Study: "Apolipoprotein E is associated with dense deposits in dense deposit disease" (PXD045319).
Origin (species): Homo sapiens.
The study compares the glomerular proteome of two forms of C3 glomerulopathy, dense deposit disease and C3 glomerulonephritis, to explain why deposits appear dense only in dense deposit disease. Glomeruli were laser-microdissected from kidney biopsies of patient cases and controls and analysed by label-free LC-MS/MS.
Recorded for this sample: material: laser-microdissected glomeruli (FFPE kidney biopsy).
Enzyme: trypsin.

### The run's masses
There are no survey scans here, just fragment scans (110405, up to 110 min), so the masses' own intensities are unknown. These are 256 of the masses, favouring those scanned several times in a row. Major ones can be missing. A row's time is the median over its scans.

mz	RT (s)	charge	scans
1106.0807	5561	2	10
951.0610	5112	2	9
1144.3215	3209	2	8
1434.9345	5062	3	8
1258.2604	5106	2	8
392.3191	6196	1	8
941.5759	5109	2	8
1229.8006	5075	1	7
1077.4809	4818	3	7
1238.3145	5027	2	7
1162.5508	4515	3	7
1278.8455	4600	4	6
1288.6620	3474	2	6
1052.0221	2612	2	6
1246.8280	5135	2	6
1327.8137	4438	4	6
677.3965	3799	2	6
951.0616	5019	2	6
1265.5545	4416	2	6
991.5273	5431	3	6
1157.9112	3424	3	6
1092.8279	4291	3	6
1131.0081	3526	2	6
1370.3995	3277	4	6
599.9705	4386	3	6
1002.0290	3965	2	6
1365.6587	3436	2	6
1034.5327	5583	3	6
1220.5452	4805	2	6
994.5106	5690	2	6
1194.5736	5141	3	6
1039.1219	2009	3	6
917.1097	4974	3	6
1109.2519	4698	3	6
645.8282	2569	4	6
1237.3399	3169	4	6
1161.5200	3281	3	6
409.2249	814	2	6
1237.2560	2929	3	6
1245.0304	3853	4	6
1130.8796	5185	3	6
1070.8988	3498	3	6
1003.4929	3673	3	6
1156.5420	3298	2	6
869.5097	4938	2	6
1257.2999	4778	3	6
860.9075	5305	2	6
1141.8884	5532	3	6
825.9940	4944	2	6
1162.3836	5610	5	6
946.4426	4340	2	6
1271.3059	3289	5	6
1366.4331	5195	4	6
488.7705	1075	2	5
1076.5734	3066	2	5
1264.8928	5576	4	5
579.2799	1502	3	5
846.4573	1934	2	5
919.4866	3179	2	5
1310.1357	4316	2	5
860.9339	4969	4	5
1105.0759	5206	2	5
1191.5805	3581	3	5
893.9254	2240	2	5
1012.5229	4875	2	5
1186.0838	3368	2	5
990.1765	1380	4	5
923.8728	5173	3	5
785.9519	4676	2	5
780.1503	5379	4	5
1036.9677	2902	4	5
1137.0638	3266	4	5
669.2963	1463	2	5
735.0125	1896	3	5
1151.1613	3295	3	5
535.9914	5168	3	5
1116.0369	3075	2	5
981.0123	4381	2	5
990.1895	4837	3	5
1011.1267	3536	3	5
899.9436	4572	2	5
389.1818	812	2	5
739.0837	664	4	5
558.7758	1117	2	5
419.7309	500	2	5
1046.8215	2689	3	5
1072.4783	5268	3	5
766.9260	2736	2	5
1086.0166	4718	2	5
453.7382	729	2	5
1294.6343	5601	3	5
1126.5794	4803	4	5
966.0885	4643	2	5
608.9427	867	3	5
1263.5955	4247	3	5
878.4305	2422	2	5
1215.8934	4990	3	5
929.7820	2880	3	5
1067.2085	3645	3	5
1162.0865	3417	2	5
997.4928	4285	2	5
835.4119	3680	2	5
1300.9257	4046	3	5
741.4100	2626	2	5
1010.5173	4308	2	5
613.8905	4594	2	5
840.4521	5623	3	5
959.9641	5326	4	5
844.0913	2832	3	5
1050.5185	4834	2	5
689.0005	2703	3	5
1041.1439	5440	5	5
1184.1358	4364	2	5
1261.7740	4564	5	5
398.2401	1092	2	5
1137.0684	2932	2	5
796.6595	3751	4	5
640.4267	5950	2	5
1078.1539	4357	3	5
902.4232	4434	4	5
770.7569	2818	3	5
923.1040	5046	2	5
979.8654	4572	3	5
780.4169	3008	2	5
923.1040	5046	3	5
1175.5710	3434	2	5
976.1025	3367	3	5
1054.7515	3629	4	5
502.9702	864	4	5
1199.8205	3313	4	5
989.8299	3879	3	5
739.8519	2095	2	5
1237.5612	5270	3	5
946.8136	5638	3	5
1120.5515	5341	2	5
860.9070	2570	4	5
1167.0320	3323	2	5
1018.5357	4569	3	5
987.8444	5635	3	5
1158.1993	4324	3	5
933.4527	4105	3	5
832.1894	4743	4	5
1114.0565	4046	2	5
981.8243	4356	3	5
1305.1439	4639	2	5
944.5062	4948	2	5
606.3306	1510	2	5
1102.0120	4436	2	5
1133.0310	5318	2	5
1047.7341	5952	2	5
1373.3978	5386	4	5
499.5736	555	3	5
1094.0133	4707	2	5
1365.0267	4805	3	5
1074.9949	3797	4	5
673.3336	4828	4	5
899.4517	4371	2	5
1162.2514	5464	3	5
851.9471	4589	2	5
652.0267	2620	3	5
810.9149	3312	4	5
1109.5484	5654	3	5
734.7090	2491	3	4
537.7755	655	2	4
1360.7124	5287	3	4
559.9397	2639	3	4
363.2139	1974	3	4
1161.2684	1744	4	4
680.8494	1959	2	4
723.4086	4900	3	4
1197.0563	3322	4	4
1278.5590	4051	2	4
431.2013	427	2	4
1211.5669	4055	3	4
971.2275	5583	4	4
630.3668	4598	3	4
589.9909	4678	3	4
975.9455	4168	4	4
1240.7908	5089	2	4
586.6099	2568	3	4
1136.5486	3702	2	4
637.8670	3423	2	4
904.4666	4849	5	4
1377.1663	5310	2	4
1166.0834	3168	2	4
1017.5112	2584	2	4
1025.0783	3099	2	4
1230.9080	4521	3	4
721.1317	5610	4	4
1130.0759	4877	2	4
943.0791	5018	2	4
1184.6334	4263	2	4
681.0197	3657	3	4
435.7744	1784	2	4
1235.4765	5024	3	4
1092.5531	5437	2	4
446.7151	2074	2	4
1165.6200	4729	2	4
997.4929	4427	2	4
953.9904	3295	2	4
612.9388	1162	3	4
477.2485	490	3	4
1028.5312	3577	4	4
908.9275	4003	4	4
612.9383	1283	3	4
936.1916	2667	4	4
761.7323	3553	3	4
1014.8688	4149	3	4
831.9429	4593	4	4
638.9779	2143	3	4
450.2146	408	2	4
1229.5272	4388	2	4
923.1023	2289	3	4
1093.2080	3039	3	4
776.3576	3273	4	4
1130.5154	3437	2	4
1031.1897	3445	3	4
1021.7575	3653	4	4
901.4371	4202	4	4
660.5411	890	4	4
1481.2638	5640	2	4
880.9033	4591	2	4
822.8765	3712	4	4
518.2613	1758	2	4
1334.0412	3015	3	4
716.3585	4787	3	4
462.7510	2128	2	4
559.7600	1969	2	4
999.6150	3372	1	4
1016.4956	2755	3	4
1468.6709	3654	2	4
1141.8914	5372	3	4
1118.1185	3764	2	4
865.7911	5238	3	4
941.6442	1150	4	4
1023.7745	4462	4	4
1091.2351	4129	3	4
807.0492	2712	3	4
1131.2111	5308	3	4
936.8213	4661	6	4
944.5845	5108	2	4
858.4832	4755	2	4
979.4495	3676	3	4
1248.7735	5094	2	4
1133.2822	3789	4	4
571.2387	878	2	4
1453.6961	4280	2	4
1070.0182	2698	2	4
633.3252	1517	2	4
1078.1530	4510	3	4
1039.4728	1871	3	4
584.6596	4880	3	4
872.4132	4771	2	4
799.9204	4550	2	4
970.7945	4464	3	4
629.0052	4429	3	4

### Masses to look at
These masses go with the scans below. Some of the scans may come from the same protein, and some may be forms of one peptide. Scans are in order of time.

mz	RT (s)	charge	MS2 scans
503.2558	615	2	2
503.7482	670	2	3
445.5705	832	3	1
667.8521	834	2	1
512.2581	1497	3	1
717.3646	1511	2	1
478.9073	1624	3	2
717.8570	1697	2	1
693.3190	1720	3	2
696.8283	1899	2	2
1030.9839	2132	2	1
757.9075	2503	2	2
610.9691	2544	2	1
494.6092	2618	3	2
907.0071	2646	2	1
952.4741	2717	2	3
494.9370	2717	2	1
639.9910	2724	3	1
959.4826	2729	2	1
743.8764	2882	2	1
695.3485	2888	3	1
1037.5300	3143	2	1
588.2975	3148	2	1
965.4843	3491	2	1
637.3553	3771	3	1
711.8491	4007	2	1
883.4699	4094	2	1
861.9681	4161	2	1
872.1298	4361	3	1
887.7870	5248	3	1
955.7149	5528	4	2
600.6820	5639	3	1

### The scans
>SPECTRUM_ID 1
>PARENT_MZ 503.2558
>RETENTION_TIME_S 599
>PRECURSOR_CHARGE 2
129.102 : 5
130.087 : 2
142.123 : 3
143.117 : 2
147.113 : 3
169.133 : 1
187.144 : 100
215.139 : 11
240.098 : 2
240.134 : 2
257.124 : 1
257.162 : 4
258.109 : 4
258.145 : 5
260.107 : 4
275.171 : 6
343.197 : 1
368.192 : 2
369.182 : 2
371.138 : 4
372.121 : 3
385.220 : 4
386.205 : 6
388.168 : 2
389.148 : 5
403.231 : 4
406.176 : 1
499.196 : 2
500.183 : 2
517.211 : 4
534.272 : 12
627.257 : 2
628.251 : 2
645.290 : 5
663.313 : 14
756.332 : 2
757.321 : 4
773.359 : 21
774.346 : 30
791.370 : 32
Peptide matches: {"TIQEMQQK": "very strong"}
Peak labels: y(1) 147.113, y(2) 275.171, y(3) 403.231, y(4) 534.272, y(5) 663.313, y(6) 791.370, b(2) 215.139, b(3) 343.197, y(1)-H2O 129.102, y(1)-NH3 130.087, y(2)-H2O 257.162, y(2)-NH3 258.145, y(3)-H2O 385.220, y(3)-NH3 386.205, y(6)-H2O 773.359, y(6)-NH3 774.346, a(2) 187.144, internal QE-H2O 240.098, internal QQ 257.124, internal QE 258.109, internal MQ 260.107, internal QEM-H2O 371.138, internal MQQ 388.168, internal QEM 389.148, internal QEMQ 517.211

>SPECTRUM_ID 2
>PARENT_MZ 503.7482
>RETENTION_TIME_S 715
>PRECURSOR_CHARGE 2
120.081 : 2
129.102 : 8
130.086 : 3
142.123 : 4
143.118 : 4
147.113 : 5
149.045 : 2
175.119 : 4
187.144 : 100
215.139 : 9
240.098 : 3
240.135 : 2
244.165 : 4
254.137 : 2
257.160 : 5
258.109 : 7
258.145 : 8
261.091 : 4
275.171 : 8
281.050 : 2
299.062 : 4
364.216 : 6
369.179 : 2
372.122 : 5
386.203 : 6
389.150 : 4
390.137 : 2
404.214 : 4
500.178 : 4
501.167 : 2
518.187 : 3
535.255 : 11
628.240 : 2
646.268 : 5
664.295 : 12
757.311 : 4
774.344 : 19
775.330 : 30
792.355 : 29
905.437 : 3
Relative to scan 1, this peptide measures about 0.98 Da heavier. Shared peaks include scan 1's b(2), y(1) and y(2). Shifted by that mass: that scan's y(3) to 404.214, y(4) to 535.255, y(5) to 664.295, y(6) to 792.355.
Peptide matches: {"TIQEMQ(+0.98)QK": "very strong"}
Peak labels: y(1) 147.113, y(2) 275.171, y(3) 404.214, y(4) 535.255, y(5) 664.295, y(6) 792.355, y(7) 905.437, b(2) 215.139, y(1)-H2O 129.102, y(1)-NH3 130.086, y(2)-H2O 257.160, y(2)-NH3 258.145, y(3)-H2O 386.203, y(6)-H2O 774.344, y(6)-NH3 775.330, a(2) 187.144, internal QE-H2O 240.098, internal QE 258.109, internal EM 261.091, internal QEM 389.150, internal QEMQ(+0.98) 518.187

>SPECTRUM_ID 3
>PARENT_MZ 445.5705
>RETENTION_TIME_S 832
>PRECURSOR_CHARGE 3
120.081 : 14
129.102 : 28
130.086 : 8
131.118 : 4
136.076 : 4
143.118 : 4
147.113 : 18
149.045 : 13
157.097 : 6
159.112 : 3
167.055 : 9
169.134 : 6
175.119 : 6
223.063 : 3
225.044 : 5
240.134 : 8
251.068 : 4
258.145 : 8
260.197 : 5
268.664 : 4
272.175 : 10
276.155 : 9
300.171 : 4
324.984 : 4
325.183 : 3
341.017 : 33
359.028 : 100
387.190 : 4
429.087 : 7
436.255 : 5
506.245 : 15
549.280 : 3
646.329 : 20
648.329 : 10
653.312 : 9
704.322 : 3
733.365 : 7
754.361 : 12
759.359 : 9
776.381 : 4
Peptide matches: {"QKPVQTFTEEK": "very strong"}
Peak labels: y(1) 147.113, y(2) 276.155, y(4) 506.245, y(5) 653.312, y(6) 754.361, y(1)-H2O 129.102, y(1)-NH3 130.086, y(2)-H2O 258.145, y(3)-H2O 387.190, b(2)-NH3 240.134, b(2)-H2O++ 120.081, b(4)-NH3 436.255

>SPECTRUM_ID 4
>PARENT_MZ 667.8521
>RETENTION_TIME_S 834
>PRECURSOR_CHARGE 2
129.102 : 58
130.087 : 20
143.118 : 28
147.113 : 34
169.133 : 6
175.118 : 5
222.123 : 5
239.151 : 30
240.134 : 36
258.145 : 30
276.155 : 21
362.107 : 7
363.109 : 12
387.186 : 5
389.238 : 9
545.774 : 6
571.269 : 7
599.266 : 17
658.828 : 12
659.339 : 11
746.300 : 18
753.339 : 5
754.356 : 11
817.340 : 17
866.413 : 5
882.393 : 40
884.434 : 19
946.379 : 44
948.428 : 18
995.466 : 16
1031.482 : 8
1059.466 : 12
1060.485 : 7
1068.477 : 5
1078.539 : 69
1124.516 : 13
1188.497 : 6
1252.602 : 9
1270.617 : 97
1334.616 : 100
The same neutral mass as scan 3, in a different charge state and at about the same time. Recurring here: scan 3's y(1), y(2) and y(6).
Peptide matches: {"QKPVQTFTEEK": "strong"}
Peak labels: y(1) 147.113, y(2) 276.155, y(6) 754.356, y(9) 1078.539, y(1)-H2O 129.102, y(1)-NH3 130.087, y(2)-H2O 258.145, y(3)-H2O 387.186, b(2)-H2O 239.151, b(2)-NH3 240.134, prec-NH3++ 659.339

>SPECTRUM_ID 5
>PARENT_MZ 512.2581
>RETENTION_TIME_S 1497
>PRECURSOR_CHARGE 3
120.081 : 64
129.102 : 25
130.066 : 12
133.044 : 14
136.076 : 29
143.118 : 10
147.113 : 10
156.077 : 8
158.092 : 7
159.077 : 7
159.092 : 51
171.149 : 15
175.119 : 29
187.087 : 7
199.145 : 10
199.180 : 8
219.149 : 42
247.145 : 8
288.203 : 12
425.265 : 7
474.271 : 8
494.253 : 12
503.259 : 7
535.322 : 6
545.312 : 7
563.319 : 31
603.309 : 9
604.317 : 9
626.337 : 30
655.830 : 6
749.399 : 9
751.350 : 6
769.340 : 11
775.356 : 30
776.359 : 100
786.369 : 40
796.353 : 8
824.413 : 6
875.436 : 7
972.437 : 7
Peptide matches: {"K(+14.02)TFTAWC(+57.02)NSHLR": "moderate"}
Peak labels: y(1) 175.119, y(2) 288.203, y(3) 425.265, y(5) 626.337, y(6) 786.369, b(5) 563.319, b(6) 749.399, y(1)-NH3 158.092, y(6)-NH3 769.340, b(4)-H2O 474.271, b(5)-H2O 545.312, a(5) 535.322, imm(F) 120.081, imm(C(cam)) 133.044, imm(W) 159.092

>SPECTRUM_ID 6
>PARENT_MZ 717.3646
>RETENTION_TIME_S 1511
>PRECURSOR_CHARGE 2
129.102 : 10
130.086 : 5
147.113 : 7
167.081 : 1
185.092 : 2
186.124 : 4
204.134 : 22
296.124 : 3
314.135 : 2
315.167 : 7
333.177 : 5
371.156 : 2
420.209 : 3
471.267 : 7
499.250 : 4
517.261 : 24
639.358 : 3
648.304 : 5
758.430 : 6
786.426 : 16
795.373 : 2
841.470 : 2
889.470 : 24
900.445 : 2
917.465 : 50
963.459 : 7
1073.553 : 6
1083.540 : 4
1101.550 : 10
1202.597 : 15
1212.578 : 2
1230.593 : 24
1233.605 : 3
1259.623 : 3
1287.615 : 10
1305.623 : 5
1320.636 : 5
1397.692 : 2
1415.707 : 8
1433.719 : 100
Peptide matches: {"ISNRPAFMPSEGK": "weak", "LSNRPAFMPSEGK": "weak"}
Mass alone cannot separate the I and L versions.
Peak labels, taking the likeliest candidate: y(1) 147.113, y(2) 204.134, y(3) 333.177, y(4) 420.209, y(5) 517.261, y(6) 648.304, y(7) 795.373, y(9) 963.459, y(11) 1233.605, y(12) 1320.636, b(3) 315.167, b(4) 471.267, b(6) 639.358, b(7) 786.426, b(8) 917.465, b(10) 1101.550, b(11) 1230.593, b(12) 1287.615, y(1)-H2O 129.102, y(1)-NH3 130.086, y(2)-H2O 186.124, y(5)-H2O 499.250, b(8)-NH3 900.445, b(10)-H2O 1083.540, b(11)-H2O 1212.578, a(7) 758.430, a(8) 889.470, a(10) 1073.553, a(11) 1202.597, a(12) 1259.623, prec 1433.719, internal PS-H2O 167.081, internal PS 185.092, internal PSE-H2O 296.124, internal PSE 314.135, internal PSEG 371.156

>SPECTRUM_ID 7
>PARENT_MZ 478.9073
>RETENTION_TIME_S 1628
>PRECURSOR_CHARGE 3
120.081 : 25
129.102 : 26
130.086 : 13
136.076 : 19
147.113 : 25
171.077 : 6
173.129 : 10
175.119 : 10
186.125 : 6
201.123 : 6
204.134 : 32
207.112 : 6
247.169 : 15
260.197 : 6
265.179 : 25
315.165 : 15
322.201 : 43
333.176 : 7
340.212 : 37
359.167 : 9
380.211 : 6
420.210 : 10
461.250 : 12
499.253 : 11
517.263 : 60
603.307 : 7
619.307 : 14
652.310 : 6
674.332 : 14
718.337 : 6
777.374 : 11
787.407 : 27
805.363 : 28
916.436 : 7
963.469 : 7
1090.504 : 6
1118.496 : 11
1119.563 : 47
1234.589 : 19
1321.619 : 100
Peptide matches: {"ISN(+0.98)RPAFMPSEGK": "weak", "LSN(+0.98)RPAFMPSEGK": "weak"}
Mass alone cannot separate the I and L versions.
Peak labels, taking the likeliest candidate: y(1) 147.113, y(2) 204.134, y(3) 333.176, y(4) 420.210, y(5) 517.263, y(9) 963.469, y(10) 1119.563, y(11) 1234.589, y(12) 1321.619, b(2) 201.123, b(7) 787.407, y(1)-H2O 129.102, y(1)-NH3 130.086, y(2)-H2O 186.125, y(3)-H2O 315.165, y(5)-H2O 499.253, y(12)-H2O++ 652.310, a(2) 173.129, internal SN(+0.98)R 359.167, imm(F) 120.081

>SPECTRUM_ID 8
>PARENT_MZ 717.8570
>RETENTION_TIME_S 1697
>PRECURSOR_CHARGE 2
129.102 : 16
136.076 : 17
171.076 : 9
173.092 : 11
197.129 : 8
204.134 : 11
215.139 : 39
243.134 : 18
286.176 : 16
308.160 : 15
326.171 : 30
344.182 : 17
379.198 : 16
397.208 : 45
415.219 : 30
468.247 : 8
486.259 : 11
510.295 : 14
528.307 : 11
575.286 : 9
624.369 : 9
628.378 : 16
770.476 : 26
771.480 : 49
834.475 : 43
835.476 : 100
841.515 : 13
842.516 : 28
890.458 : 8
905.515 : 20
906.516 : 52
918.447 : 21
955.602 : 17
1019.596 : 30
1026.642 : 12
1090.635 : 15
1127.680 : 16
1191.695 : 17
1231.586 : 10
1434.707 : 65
Peptide matches: {"ISN(+0.98)RPAFMPSEGK": "very weak", "LSN(+0.98)RPAFMPSEGK": "very weak"}
Mass alone cannot separate the I and L versions.
Peak labels, taking the likeliest candidate: y(2) 204.134, b(8) 918.447, b(11) 1231.586, y(1)-H2O 129.102, a(8) 890.458, prec 1434.707

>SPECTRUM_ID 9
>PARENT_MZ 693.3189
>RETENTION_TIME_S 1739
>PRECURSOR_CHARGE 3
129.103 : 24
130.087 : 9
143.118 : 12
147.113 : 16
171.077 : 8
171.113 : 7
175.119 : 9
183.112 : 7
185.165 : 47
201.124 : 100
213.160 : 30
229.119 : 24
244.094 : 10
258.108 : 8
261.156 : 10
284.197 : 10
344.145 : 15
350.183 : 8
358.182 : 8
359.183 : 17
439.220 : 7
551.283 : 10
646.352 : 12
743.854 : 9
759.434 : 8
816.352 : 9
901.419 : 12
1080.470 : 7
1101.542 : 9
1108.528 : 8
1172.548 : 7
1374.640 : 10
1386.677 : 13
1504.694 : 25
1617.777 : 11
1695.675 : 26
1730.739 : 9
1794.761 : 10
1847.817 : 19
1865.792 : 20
Peptide matches: {"VLAVN(+0.98)QENEHLM(+15.99)EDYEK": "weak", "VLAVNQEN(+0.98)EHLM(+15.99)EDYEK": "very weak", "VLAVNQ(+0.98)ENEHLM(+15.99)EDYEK": "very weak"}
The doubt is over which residue is modified.
Peak labels, taking the likeliest candidate: y(1) 147.113, y(3) 439.220, y(8) 1080.470, y(13) 1695.675, y(14) 1794.761, y(15) 1865.792, b(2) 213.160, b(3) 284.197, y(1)-H2O 129.103, y(1)-NH3 130.087, a(2) 185.165

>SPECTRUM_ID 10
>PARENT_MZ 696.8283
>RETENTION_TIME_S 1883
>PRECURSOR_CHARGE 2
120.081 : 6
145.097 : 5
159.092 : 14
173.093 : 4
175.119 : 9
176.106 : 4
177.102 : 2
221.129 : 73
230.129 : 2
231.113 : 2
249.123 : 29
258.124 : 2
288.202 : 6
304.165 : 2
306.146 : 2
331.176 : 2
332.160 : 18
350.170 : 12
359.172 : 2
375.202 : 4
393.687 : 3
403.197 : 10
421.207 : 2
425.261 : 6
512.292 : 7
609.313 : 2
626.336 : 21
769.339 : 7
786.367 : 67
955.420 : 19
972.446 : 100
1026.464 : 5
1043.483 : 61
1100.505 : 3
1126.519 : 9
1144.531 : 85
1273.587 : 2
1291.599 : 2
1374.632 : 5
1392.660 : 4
Peptide matches: {"TFTAWC(+57.02)NSHLR": "very strong"}
Peak labels: y(1) 175.119, y(2) 288.202, y(3) 425.261, y(4) 512.292, y(5) 626.336, y(6) 786.367, y(6)++ 393.687, y(7) 972.446, y(8) 1043.483, y(9) 1144.531, y(10) 1291.599, b(2) 249.123, b(3) 350.170, b(4) 421.207, y(5)-NH3 609.313, y(6)-NH3 769.339, y(7)-NH3 955.420, y(8)-NH3 1026.464, y(9)-H2O 1126.519, y(10)-H2O 1273.587, b(2)-H2O 231.113, b(3)-H2O 332.160, b(4)-H2O 403.197, a(2) 221.129, internal TA-CO 145.097, internal TA 173.093, internal AW-CO 230.129, internal AW 258.124, internal TAW 359.172, imm(F) 120.081, imm(W) 159.092

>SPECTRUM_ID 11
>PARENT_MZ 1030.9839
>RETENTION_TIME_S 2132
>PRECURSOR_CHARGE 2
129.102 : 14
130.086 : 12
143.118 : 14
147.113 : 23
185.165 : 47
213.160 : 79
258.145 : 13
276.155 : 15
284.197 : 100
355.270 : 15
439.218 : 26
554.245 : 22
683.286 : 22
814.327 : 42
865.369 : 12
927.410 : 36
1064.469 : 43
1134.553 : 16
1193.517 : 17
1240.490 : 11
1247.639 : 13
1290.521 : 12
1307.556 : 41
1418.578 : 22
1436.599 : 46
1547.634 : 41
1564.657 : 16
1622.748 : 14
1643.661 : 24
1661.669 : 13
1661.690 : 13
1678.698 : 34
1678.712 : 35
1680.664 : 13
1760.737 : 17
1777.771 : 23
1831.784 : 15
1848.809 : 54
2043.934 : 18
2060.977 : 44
Peptide matches: {"VLAVNQENEHLMEDYEK": "very strong"}
Peak labels: y(1) 147.113, y(2) 276.155, y(3) 439.218, y(4) 554.245, y(5) 683.286, y(6) 814.327, y(7) 927.410, y(8) 1064.469, y(9) 1193.517, y(10) 1307.556, y(11) 1436.599, y(12) 1564.657, y(13) 1678.698, y(14) 1777.771, y(15) 1848.809, b(2) 213.160, b(3) 284.197, b(10) 1134.553, b(11) 1247.639, b(14) 1622.748, y(1)-H2O 129.102, y(1)-NH3 130.086, y(2)-H2O 258.145, y(10)-NH3 1290.521, y(11)-H2O 1418.578, y(12)-NH3 1547.634, y(13)-NH3 1661.669, y(14)-NH3 1760.737, y(15)-NH3 1831.784, a(2) 185.165

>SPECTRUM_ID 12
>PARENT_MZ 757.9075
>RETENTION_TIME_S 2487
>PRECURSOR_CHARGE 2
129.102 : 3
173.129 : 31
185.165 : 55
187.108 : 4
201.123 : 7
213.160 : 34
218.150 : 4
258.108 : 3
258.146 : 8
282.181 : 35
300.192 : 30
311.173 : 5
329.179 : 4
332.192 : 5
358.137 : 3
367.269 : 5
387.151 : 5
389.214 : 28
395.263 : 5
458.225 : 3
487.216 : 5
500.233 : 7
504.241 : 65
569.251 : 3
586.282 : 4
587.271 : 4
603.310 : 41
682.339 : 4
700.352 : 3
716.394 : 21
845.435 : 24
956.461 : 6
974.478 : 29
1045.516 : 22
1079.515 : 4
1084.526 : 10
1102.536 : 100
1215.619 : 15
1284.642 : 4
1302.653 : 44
Peptide matches: {"LVSIGAEEIVDGNAK": "very strong"}
Peak labels: y(2) 218.150, y(3) 332.192, y(4) 389.214, y(5) 504.241, y(6) 603.310, y(7) 716.394, y(8) 845.435, y(9) 974.478, y(10) 1045.516, y(11) 1102.536, y(12) 1215.619, y(13) 1302.653, b(2) 213.160, b(3) 300.192, y(1)-H2O 129.102, y(2)-NH3 201.123, y(5)-NH3 487.216, y(6)-NH3 586.282, y(9)-H2O 956.461, y(11)-H2O 1084.526, y(13)-H2O 1284.642, b(3)-H2O 282.181, b(4)-H2O 395.263, a(2) 185.165, internal VS 187.108, internal GAE 258.108, internal SIG 258.146, internal SIGA 329.179, internal DGNA 358.137, internal GAEE 387.151

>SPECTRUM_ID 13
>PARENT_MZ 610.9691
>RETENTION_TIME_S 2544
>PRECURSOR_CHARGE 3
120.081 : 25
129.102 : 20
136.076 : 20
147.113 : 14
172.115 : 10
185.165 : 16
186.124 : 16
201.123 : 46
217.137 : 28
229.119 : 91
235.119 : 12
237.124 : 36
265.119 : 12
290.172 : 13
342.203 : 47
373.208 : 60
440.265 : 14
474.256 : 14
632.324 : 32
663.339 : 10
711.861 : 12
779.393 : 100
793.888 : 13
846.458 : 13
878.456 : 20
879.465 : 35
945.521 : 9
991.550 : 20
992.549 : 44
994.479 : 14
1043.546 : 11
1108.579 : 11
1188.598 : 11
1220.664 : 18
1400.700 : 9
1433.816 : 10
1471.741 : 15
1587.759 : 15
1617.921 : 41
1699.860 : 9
Peptide matches: {"MLDAEDIVNTARPDE(+14.02)K": "weak"}
Peak labels: y(1) 147.113, y(2) 290.172, y(9) 1043.546, y(12) 1400.700, y(13) 1471.741, y(14)++ 793.888, y(15) 1699.860, y(1)-H2O 129.102, a(2) 217.137

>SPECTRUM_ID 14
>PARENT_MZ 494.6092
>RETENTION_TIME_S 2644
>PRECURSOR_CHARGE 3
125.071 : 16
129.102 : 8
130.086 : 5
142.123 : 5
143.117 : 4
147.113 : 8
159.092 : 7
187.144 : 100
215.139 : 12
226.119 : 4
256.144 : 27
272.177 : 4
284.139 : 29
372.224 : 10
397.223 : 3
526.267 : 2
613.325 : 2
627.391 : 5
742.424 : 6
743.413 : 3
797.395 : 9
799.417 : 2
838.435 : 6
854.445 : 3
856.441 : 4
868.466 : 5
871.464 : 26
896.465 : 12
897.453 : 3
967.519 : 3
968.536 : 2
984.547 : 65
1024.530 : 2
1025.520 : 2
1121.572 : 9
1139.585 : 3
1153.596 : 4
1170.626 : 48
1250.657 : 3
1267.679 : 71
Peptide matches: {"TIPWLEDRVPQK": "very strong"}
Peak labels: y(1) 147.113, y(3) 372.224, y(5) 627.391, y(6) 742.424, y(7) 871.464, y(8) 984.547, y(9) 1170.626, y(10) 1267.679, b(2) 215.139, y(1)-H2O 129.102, y(1)-NH3 130.086, y(7)-NH3 854.445, y(8)-NH3 967.519, y(9)-NH3 1153.596, y(10)-NH3 1250.657, a(2) 187.144, internal PQ 226.119, internal PW-CO 256.144, internal PW 284.139, internal IPW 397.223, internal PWLE 526.267, internal PWLEDR 797.395, imm(W) 159.092

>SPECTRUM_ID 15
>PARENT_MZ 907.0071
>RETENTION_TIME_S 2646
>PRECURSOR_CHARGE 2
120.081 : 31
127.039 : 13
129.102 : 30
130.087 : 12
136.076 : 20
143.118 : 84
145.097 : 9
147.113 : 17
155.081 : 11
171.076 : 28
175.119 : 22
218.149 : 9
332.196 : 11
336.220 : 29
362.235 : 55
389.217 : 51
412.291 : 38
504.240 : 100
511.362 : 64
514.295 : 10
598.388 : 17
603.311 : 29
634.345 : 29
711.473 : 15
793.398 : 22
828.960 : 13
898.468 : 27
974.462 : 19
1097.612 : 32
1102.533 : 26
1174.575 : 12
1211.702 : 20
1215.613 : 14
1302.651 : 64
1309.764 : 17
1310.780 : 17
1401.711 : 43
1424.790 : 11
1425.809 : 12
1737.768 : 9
Against scan 12, the neutral mass is about 298.20 Da heavier. Shared peaks include that scan's y(3), y(4), y(5), y(6), y(9), y(11), y(12) and y(13). Moved by the same mass: scan 12's b(2) to 511.362 (b(5) here), b(3) to 598.388 (b(6) here).
Peptide matches: {"GVK(+14.02)LVSIGAEEIVDGNAK": "strong"}
Peak labels: y(1) 147.113, y(2) 218.149, y(3) 332.196, y(4) 389.217, y(5) 504.240, y(6) 603.311, y(9) 974.462, y(11) 1102.533, y(12) 1215.613, y(13) 1302.651, y(14) 1401.711, y(16)++ 828.960, b(4) 412.291, b(5) 511.362, b(6) 598.388, b(7) 711.473, b(11) 1097.612, b(13) 1309.764, b(14) 1424.790, y(1)-NH3 130.087, a(2) 129.102

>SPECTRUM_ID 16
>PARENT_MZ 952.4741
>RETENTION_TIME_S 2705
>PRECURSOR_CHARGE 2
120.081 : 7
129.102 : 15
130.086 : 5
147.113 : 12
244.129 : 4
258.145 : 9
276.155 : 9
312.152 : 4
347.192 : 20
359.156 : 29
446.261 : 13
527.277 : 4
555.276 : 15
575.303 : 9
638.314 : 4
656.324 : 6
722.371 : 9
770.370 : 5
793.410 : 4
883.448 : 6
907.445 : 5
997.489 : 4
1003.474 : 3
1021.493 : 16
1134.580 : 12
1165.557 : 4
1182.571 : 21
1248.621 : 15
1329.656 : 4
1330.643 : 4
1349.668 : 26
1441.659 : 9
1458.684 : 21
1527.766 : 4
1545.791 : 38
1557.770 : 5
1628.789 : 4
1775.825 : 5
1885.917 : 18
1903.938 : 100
Peptide matches: {"KDDPVTNLNNAFEVAEK": "very strong"}
Peak labels: y(1) 147.113, y(2) 276.155, y(3) 347.192, y(4) 446.261, y(5) 575.303, y(6) 722.371, y(7) 793.410, y(8) 907.445, y(9) 1021.493, y(10) 1134.580, y(11) 1248.621, y(12) 1349.668, y(14) 1545.791, b(2) 244.129, b(3) 359.156, b(5) 555.276, b(6) 656.324, b(7) 770.370, b(8) 883.448, b(9) 997.489, b(11) 1182.571, b(13) 1458.684, b(15) 1628.789, y(1)-H2O 129.102, y(1)-NH3 130.086, y(2)-H2O 258.145, y(9)-H2O 1003.474, y(14)-H2O 1527.766, b(6)-H2O 638.314, b(11)-NH3 1165.557, b(13)-NH3 1441.659, prec 1903.938, internal DPV 312.152, imm(F) 120.081

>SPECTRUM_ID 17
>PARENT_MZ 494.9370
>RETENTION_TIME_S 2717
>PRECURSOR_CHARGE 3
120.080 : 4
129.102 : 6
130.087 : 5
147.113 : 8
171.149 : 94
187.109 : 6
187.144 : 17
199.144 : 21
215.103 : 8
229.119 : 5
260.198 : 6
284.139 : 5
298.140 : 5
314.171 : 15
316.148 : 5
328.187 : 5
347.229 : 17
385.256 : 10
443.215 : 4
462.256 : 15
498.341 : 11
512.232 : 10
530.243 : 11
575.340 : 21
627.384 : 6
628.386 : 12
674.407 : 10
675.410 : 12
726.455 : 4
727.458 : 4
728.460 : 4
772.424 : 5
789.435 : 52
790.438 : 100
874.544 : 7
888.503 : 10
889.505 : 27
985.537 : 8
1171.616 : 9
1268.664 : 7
Against scan 14, this peptide measures about 0.98 Da heavier. Shared peaks include scan 14's y(1). Shifted by that mass: that scan's y(5) to 628.386, y(8) to 985.537, y(9) to 1171.616, y(10) to 1268.664.
Peptide matches: {"TIPWLEDRVPQ(+0.98)K": "moderate"}
Peak labels: y(1) 147.113, y(3)++ 187.109, y(5) 628.386, y(8) 985.537, y(9) 1171.616, y(10) 1268.664, y(1)-H2O 129.102, y(1)-NH3 130.087, a(2) 187.144

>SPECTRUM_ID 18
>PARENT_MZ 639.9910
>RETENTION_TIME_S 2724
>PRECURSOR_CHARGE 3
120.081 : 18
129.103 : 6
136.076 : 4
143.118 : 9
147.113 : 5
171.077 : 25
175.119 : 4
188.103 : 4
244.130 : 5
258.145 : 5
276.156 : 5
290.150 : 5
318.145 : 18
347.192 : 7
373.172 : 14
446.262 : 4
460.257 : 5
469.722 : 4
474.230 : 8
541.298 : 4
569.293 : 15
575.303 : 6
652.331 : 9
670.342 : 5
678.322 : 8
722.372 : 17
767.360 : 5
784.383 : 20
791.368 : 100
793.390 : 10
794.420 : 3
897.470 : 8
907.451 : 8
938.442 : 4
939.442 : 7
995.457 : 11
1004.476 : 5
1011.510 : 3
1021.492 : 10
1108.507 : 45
Peptide matches: {"K(+14.02)DDPVTNLNNAFEVAEK": "weak", "KDD(+14.02)PVTNLNNAFEVAEK": "very weak"}
The doubt is over which residue is modified.
Peak labels, taking the likeliest candidate: y(1) 147.113, y(2) 276.156, y(3) 347.192, y(4) 446.262, y(5) 575.303, y(6) 722.372, y(8) 907.451, y(9) 1021.492, b(2) 258.145, b(3) 373.172, b(5) 569.293, b(6) 670.342, b(7) 784.383, b(8) 897.470, b(9) 1011.510, y(1)-H2O 129.103, y(9)-NH3 1004.476, b(6)-H2O 652.331, b(7)-NH3 767.360, a(5) 541.298, imm(F) 120.081

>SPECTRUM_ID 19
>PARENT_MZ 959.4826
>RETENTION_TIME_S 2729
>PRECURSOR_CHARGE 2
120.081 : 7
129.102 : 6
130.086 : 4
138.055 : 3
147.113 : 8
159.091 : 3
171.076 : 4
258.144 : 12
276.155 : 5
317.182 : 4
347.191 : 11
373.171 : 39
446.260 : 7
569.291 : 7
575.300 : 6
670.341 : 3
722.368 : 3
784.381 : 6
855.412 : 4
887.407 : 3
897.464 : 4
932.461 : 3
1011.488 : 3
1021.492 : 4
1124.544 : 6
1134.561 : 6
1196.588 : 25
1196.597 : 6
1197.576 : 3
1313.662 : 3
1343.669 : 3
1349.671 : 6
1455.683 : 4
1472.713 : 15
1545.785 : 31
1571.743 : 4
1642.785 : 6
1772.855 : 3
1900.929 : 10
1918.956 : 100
Peptide matches: no reliable match

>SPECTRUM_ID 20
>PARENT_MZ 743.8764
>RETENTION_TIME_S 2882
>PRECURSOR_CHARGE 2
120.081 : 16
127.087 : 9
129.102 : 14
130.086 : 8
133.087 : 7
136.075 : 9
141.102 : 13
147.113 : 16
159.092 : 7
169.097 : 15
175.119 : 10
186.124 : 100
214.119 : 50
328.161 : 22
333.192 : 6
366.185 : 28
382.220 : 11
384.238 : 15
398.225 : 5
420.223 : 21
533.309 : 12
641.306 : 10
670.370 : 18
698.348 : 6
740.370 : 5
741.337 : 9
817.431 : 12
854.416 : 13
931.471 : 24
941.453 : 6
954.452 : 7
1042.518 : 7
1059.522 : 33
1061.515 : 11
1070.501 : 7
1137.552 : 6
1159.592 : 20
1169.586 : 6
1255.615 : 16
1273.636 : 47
Peptide matches: {"NVNVQ(+0.98)NFHISWK": "moderate"}
Peak labels: y(1) 147.113, y(2) 333.192, y(3) 420.223, y(4) 533.309, y(5) 670.370, y(6) 817.431, y(7) 931.471, y(9) 1159.592, y(10) 1273.636, b(2) 214.119, b(3) 328.161, b(8) 954.452, y(1)-H2O 129.102, y(1)-NH3 130.086, y(8)-H2O 1042.518, y(10)-H2O 1255.615, a(2) 186.124, imm(F) 120.081, imm(W) 159.092

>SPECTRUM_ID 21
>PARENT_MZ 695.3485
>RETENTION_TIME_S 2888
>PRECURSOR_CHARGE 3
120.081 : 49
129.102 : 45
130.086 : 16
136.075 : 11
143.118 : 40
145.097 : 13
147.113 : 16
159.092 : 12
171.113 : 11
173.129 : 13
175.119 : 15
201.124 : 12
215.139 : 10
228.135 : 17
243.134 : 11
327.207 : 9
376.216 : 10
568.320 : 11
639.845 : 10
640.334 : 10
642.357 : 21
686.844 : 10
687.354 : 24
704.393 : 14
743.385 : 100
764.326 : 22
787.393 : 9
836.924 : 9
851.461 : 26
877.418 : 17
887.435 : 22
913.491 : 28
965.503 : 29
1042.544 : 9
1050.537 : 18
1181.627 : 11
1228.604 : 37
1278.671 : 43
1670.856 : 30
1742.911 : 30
Peptide matches: {"VQEKC(+47.98)QLEINFNTLQTK": "strong"}
Peak labels: y(1) 147.113, y(3) 376.216, y(6) 704.393, y(7) 851.461, y(8) 965.503, b(2) 228.135, b(6) 764.326, b(7) 877.418, y(1)-H2O 129.102, y(1)-NH3 130.086, imm(F) 120.081

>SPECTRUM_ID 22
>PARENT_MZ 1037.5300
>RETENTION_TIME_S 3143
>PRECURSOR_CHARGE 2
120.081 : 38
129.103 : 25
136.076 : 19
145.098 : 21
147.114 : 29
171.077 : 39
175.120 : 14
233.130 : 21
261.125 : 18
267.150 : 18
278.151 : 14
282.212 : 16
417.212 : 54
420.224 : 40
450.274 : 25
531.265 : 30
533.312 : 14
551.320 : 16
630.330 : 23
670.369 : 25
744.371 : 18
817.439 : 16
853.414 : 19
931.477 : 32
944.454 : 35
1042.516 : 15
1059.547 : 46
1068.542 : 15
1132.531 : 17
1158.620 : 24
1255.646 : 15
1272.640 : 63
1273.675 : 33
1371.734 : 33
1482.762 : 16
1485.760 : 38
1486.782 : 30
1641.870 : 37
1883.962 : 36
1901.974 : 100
Peptide matches: {"TAPYK(+27.99)NVNVQNFHISWK": "strong"}
Peak labels: y(1) 147.114, y(3) 420.224, y(4) 533.312, y(5) 670.369, y(6) 817.439, y(7) 931.477, y(8) 1059.547, y(9) 1158.620, y(10) 1272.640, y(11) 1371.734, y(12) 1485.760, y(13) 1641.870, y(15) 1901.974, y(1)-H2O 129.103, y(8)-NH3 1042.516, y(10)-NH3 1255.646, y(15)-H2O 1883.962, a(2) 145.098, internal PY-CO 233.130, internal PY 261.125, internal PYK(+27.99)NV 630.330, internal PYK(+27.99)NVN 744.371, imm(F) 120.081, imm(Y) 136.076

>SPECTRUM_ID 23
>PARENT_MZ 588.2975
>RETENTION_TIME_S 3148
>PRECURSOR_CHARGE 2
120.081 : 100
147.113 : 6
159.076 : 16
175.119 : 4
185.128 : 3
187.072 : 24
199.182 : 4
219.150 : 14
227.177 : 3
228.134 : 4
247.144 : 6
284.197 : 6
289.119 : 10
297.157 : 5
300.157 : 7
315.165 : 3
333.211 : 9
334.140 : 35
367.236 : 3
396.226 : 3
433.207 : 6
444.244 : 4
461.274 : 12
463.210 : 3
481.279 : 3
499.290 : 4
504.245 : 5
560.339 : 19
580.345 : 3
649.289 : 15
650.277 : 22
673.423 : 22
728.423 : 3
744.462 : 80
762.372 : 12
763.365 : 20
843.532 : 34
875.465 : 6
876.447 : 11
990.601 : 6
Peptide matches: {"EGLLLWC(+57.02)Q(+0.98)R": "weak"}
Peak labels: y(1) 175.119, y(4) 650.277, y(5) 763.365, y(6) 876.447, b(2) 187.072, b(3) 300.157, a(2) 159.076

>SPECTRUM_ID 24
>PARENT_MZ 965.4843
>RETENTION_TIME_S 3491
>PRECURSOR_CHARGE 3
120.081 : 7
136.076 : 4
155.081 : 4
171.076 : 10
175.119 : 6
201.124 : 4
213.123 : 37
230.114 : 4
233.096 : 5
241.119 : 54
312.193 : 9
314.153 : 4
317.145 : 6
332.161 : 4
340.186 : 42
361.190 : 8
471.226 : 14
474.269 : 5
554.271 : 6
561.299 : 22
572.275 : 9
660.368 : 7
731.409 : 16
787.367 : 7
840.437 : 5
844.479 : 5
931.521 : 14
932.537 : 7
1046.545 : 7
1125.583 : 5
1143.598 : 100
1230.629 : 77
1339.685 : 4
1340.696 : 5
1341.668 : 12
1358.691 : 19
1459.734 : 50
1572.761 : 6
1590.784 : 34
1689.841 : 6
Peptide matches: {"LLW(+15.99)ISGAYGDIVMTQSPDSLAVSLGER": "strong", "LLWISGAYGDIVM(+15.99)TQSPDSLAVSLGER": "very weak"}
The doubt is over which residue is modified.
Peak labels, taking the likeliest candidate: y(1) 175.119, y(4) 474.269, y(5) 561.299, y(6) 660.368, y(7) 731.409, y(8) 844.479, y(9) 931.521, y(10) 1046.545, y(11) 1143.598, y(12) 1230.629, y(13) 1358.691, y(14) 1459.734, y(15) 1590.784, y(16) 1689.841, y(11)-H2O 1125.583, y(13)-H2O 1340.696, y(13)-NH3 1341.668, y(15)-H2O 1572.761, internal IS 201.124, internal TQ 230.114, internal MT 233.096, internal VMT-H2O 314.153, internal TQS 317.145, internal VMT 332.161, imm(Y) 136.076

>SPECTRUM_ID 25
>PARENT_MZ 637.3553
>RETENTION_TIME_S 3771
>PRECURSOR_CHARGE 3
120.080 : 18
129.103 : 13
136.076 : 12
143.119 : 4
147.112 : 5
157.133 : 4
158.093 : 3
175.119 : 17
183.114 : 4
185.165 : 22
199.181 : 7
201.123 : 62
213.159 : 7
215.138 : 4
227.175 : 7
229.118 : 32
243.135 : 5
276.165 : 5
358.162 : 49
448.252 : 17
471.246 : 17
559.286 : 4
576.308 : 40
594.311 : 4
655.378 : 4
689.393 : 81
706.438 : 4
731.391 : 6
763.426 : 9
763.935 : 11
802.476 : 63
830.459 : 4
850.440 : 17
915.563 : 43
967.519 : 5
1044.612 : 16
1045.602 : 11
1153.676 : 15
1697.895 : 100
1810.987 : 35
Peptide matches: {"VLGDSERPLLVQELWR": "very strong"}
Peak labels: y(1) 175.119, y(5) 731.391, y(6) 830.459, y(9) 1153.676, y(12)++ 763.426, y(14) 1697.895, y(15) 1810.987, b(2) 213.159, b(9) 967.519, y(1)-NH3 158.093, a(2) 185.165

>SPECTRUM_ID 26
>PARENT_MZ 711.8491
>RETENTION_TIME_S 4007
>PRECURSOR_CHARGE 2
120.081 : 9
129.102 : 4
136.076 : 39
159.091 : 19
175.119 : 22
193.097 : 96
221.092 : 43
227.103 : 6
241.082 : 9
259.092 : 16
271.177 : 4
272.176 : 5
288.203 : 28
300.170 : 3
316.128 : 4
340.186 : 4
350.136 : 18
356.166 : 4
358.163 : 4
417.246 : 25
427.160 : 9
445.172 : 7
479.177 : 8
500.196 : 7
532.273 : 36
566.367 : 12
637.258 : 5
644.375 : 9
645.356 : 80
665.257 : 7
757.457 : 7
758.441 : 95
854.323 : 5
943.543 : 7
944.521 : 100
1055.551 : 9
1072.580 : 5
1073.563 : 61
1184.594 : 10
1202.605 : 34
Peptide matches: {"GYEEWLLN(+0.98)EIR": "very strong"}
Peak labels: y(1) 175.119, y(2) 288.203, y(3) 417.246, y(4) 532.273, y(5) 645.356, y(6) 758.441, y(7) 944.521, y(8) 1073.563, y(9) 1202.605, b(2) 221.092, b(3) 350.136, b(4) 479.177, b(5) 665.257, y(2)-NH3 271.177, y(8)-H2O 1055.551, y(9)-H2O 1184.594, a(2) 193.097, a(5) 637.258, internal EE-H2O 241.082, internal EE 259.092, internal WL-CO 272.176, internal WL 300.170, internal EW 316.128, internal LN(+0.98)E 358.163, internal EEW-H2O 427.160, internal EEW 445.172, imm(Y) 136.076, imm(W) 159.091

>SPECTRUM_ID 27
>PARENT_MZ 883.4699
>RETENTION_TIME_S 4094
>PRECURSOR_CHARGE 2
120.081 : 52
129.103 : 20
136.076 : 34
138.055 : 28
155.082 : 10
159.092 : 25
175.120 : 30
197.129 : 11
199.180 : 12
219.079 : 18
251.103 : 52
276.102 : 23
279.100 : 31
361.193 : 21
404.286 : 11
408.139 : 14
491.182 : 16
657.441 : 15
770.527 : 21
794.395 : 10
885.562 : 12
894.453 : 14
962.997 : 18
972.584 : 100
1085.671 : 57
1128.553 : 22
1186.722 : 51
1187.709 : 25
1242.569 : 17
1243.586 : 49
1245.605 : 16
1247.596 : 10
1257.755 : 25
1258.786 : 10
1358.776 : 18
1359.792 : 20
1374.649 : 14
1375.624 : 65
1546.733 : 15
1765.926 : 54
Peptide matches: {"DYETATLSDIK(+57.02)ALIR": "moderate"}
Peak labels: y(1) 175.120, y(5) 657.441, y(6) 770.527, y(7) 885.562, y(8) 972.584, y(9) 1085.671, y(10) 1186.722, y(11) 1257.755, b(2) 279.100, b(3) 408.139, b(4)-H2O 491.182, a(2) 251.103, imm(Y) 136.076

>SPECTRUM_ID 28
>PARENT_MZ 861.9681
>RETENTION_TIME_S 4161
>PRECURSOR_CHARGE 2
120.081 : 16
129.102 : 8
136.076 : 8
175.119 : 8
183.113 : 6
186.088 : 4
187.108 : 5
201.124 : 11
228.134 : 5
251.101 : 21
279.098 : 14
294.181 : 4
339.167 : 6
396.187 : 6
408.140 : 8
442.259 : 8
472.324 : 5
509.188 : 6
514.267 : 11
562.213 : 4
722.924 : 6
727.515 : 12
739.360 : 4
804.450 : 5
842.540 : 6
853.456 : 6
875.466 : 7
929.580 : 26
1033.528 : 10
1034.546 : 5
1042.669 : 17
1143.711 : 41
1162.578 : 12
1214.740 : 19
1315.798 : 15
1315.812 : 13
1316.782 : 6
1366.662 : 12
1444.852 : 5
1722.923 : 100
Peptide matches: {"DYETATLSDIK(+14.02)ALIR": "strong"}
Peak labels: y(1) 175.119, y(4) 472.324, y(6) 727.515, y(7) 842.540, y(8) 929.580, y(9) 1042.669, y(10) 1143.711, y(11) 1214.740, y(12) 1315.798, y(13) 1444.852, y(13)++ 722.924, y(14)++ 804.450, b(2) 279.098, b(3) 408.140, b(4) 509.188, b(5)-H2O 562.213, a(2) 251.101, prec-NH3++ 853.456, prec 1722.923, internal LS-H2O 183.113, internal LS 201.124, imm(Y) 136.076

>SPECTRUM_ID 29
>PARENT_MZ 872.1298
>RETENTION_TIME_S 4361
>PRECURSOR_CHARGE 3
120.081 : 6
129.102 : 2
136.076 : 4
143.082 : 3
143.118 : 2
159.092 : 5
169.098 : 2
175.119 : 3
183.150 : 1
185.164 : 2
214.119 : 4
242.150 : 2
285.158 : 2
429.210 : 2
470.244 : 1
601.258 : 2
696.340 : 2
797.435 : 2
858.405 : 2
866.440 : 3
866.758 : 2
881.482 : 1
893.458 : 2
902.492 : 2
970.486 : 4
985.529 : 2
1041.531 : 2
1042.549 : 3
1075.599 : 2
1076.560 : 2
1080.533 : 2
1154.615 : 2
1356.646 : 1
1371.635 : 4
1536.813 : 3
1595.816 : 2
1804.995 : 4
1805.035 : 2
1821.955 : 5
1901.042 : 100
Peptide matches: {"AAAAGSGDLPPLGPATLLALC(+57.02)VQHSAR": "very strong"}
Peak labels: y(1) 175.119, y(4) 470.244, y(8) 970.486, y(9) 1041.531, y(10) 1154.615, y(14) 1536.813, y(15)++ 797.435, y(17)++ 902.492, y(18) 1901.042, b(2) 143.082, b(3) 214.119, b(4) 285.158, b(6) 429.210, b(8) 601.258, b(9)-H2O 696.340, prec-NH3+++ 866.440, internal PA 169.098

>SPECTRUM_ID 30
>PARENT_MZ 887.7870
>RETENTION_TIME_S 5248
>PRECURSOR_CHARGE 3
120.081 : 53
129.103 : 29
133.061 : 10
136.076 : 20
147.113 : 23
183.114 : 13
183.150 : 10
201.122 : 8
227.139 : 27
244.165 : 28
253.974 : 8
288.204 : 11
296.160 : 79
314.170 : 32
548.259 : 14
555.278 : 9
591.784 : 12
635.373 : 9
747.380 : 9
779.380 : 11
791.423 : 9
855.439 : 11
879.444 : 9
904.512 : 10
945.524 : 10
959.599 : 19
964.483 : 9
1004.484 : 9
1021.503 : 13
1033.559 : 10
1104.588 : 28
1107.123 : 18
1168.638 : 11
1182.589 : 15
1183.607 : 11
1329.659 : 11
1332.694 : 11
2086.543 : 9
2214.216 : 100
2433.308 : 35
Peptide matches: {"KDDPVTNLNNAFEVAEK(+27.99)YLDIPK": "very weak"}
Peak labels: y(1) 147.113, y(2) 244.165, y(7) 904.512, y(8) 1033.559, y(9) 1104.588, y(11) 1332.694, b(5) 555.278, b(11) 1182.589, b(11)++ 591.784, b(12) 1329.659, b(14)++ 779.380, y(1)-H2O 129.103, y(2)-NH3 227.139, imm(F) 120.081, imm(Y) 136.076

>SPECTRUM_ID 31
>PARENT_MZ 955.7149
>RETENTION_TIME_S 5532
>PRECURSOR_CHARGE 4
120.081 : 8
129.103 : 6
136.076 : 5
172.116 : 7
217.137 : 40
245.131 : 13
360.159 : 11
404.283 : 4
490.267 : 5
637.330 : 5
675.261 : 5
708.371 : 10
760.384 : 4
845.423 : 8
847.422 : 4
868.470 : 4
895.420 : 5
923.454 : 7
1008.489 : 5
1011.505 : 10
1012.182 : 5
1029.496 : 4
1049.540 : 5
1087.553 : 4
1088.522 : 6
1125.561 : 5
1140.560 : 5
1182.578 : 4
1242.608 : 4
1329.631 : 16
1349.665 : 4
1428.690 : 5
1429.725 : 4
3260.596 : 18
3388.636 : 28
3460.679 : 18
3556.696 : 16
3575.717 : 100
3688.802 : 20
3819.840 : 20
Peptide matches: no reliable match

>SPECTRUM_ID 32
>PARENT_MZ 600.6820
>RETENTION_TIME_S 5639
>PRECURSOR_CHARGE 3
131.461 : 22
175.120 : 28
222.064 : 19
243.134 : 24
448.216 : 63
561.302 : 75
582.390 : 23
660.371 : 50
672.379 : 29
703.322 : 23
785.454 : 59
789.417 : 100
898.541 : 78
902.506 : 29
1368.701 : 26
Peptide matches: unidentified

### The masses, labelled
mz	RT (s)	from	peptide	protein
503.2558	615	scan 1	TIQEMQQK	ACTN4
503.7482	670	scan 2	TIQEMQ(+0.98)QK	ACTN4
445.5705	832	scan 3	QKPVQTFTEEK	TMOD3
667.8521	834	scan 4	QKPVQTFTEEK	TMOD3
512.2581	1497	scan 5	K(+14.02)TFTAWC(+57.02)NSHLR (uncertain)	ACTN4 (or a close relative), if the peptide is right
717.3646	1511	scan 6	ISNRPAFMPSEGK (I or L uncertain)	ACTN4 (or a close relative)
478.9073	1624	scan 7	ISN(+0.98)RPAFMPSEGK (I or L uncertain)	ACTN4 (or a close relative)
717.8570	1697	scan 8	ISN(+0.98)RPAFMPSEGK (only a guess)	ACTN4 (or a close relative), if the peptide is right
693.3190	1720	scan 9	VLAVN(+0.98)QENEHLM(+15.99)EDYEK (site uncertain)	ACTN4
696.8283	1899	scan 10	TFTAWC(+57.02)NSHLR	ACTN4 (or a close relative)
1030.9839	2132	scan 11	VLAVNQENEHLMEDYEK	ACTN4
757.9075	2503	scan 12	LVSIGAEEIVDGNAK	ACTN4
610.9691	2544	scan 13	MLDAEDIVNTARPDE(+14.02)K (only a guess)	ACTN4, if the peptide is right
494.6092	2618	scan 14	TIPWLEDRVPQK	ACTN4
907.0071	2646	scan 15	GVK(+14.02)LVSIGAEEIVDGNAK	ACTN4
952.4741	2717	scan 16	KDDPVTNLNNAFEVAEK	ACTN4
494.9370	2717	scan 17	TIPWLEDRVPQ(+0.98)K (uncertain)	ACTN4, if the peptide is right
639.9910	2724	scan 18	K(+14.02)DDPVTNLNNAFEVAEK (site uncertain)	ACTN4
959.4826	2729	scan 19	not assigned	-
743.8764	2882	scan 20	NVNVQ(+0.98)NFHISWK (uncertain)	ACTN4, if the peptide is right
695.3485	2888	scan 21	VQEKC(+47.98)QLEINFNTLQTK	ACTN4 (or a close relative)
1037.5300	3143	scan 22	TAPYK(+27.99)NVNVQNFHISWK	ACTN4
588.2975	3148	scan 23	EGLLLWC(+57.02)Q(+0.98)R (uncertain)	ACTN4 (or a close relative), if the peptide is right
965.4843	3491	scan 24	LLW(+15.99)ISGAYGDIVMTQSPDSLAVSLGER (site uncertain)	IGKV4-1
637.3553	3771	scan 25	VLGDSERPLLVQELWR	RASIP1
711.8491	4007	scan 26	GYEEWLLN(+0.98)EIR	ACTN4 (or a close relative)
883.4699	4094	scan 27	DYETATLSDIK(+57.02)ALIR (uncertain)	ACTN4, if the peptide is right
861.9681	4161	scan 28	DYETATLSDIK(+14.02)ALIR	ACTN4
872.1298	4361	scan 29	AAAAGSGDLPPLGPATLLALC(+57.02)VQHSAR	RASIP1
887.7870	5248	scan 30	KDDPVTNLNNAFEVAEK(+27.99)YLDIPK (only a guess)	ACTN4, if the peptide is right
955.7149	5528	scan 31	not assigned	-
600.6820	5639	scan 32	not assigned	-

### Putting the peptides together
- Scans 1, 2, 6, 7, 9, 10, 11, 12, 14, 15, 16, 18, 21, 22, 26 and 28: 12 peptides of Alpha-actinin-4 (ACTN4, O43707). These scans cover residues 55-65, 123-140, 177-193, 217-233, 284-300, 312-331, 347-363, 366-378, 396-406 and 440-454 of its 911 residues. 4 of the peptides could also come from a close relative. Scans 5, 8, 13, 17, 20, 23, 27 and 30 may belong here too.
- Scans 25 and 29: 2 peptides of Ras-interacting protein 1 (RASIP1, Q5U651). These scans cover residues 228-243 and 562-588 of its 963 residues.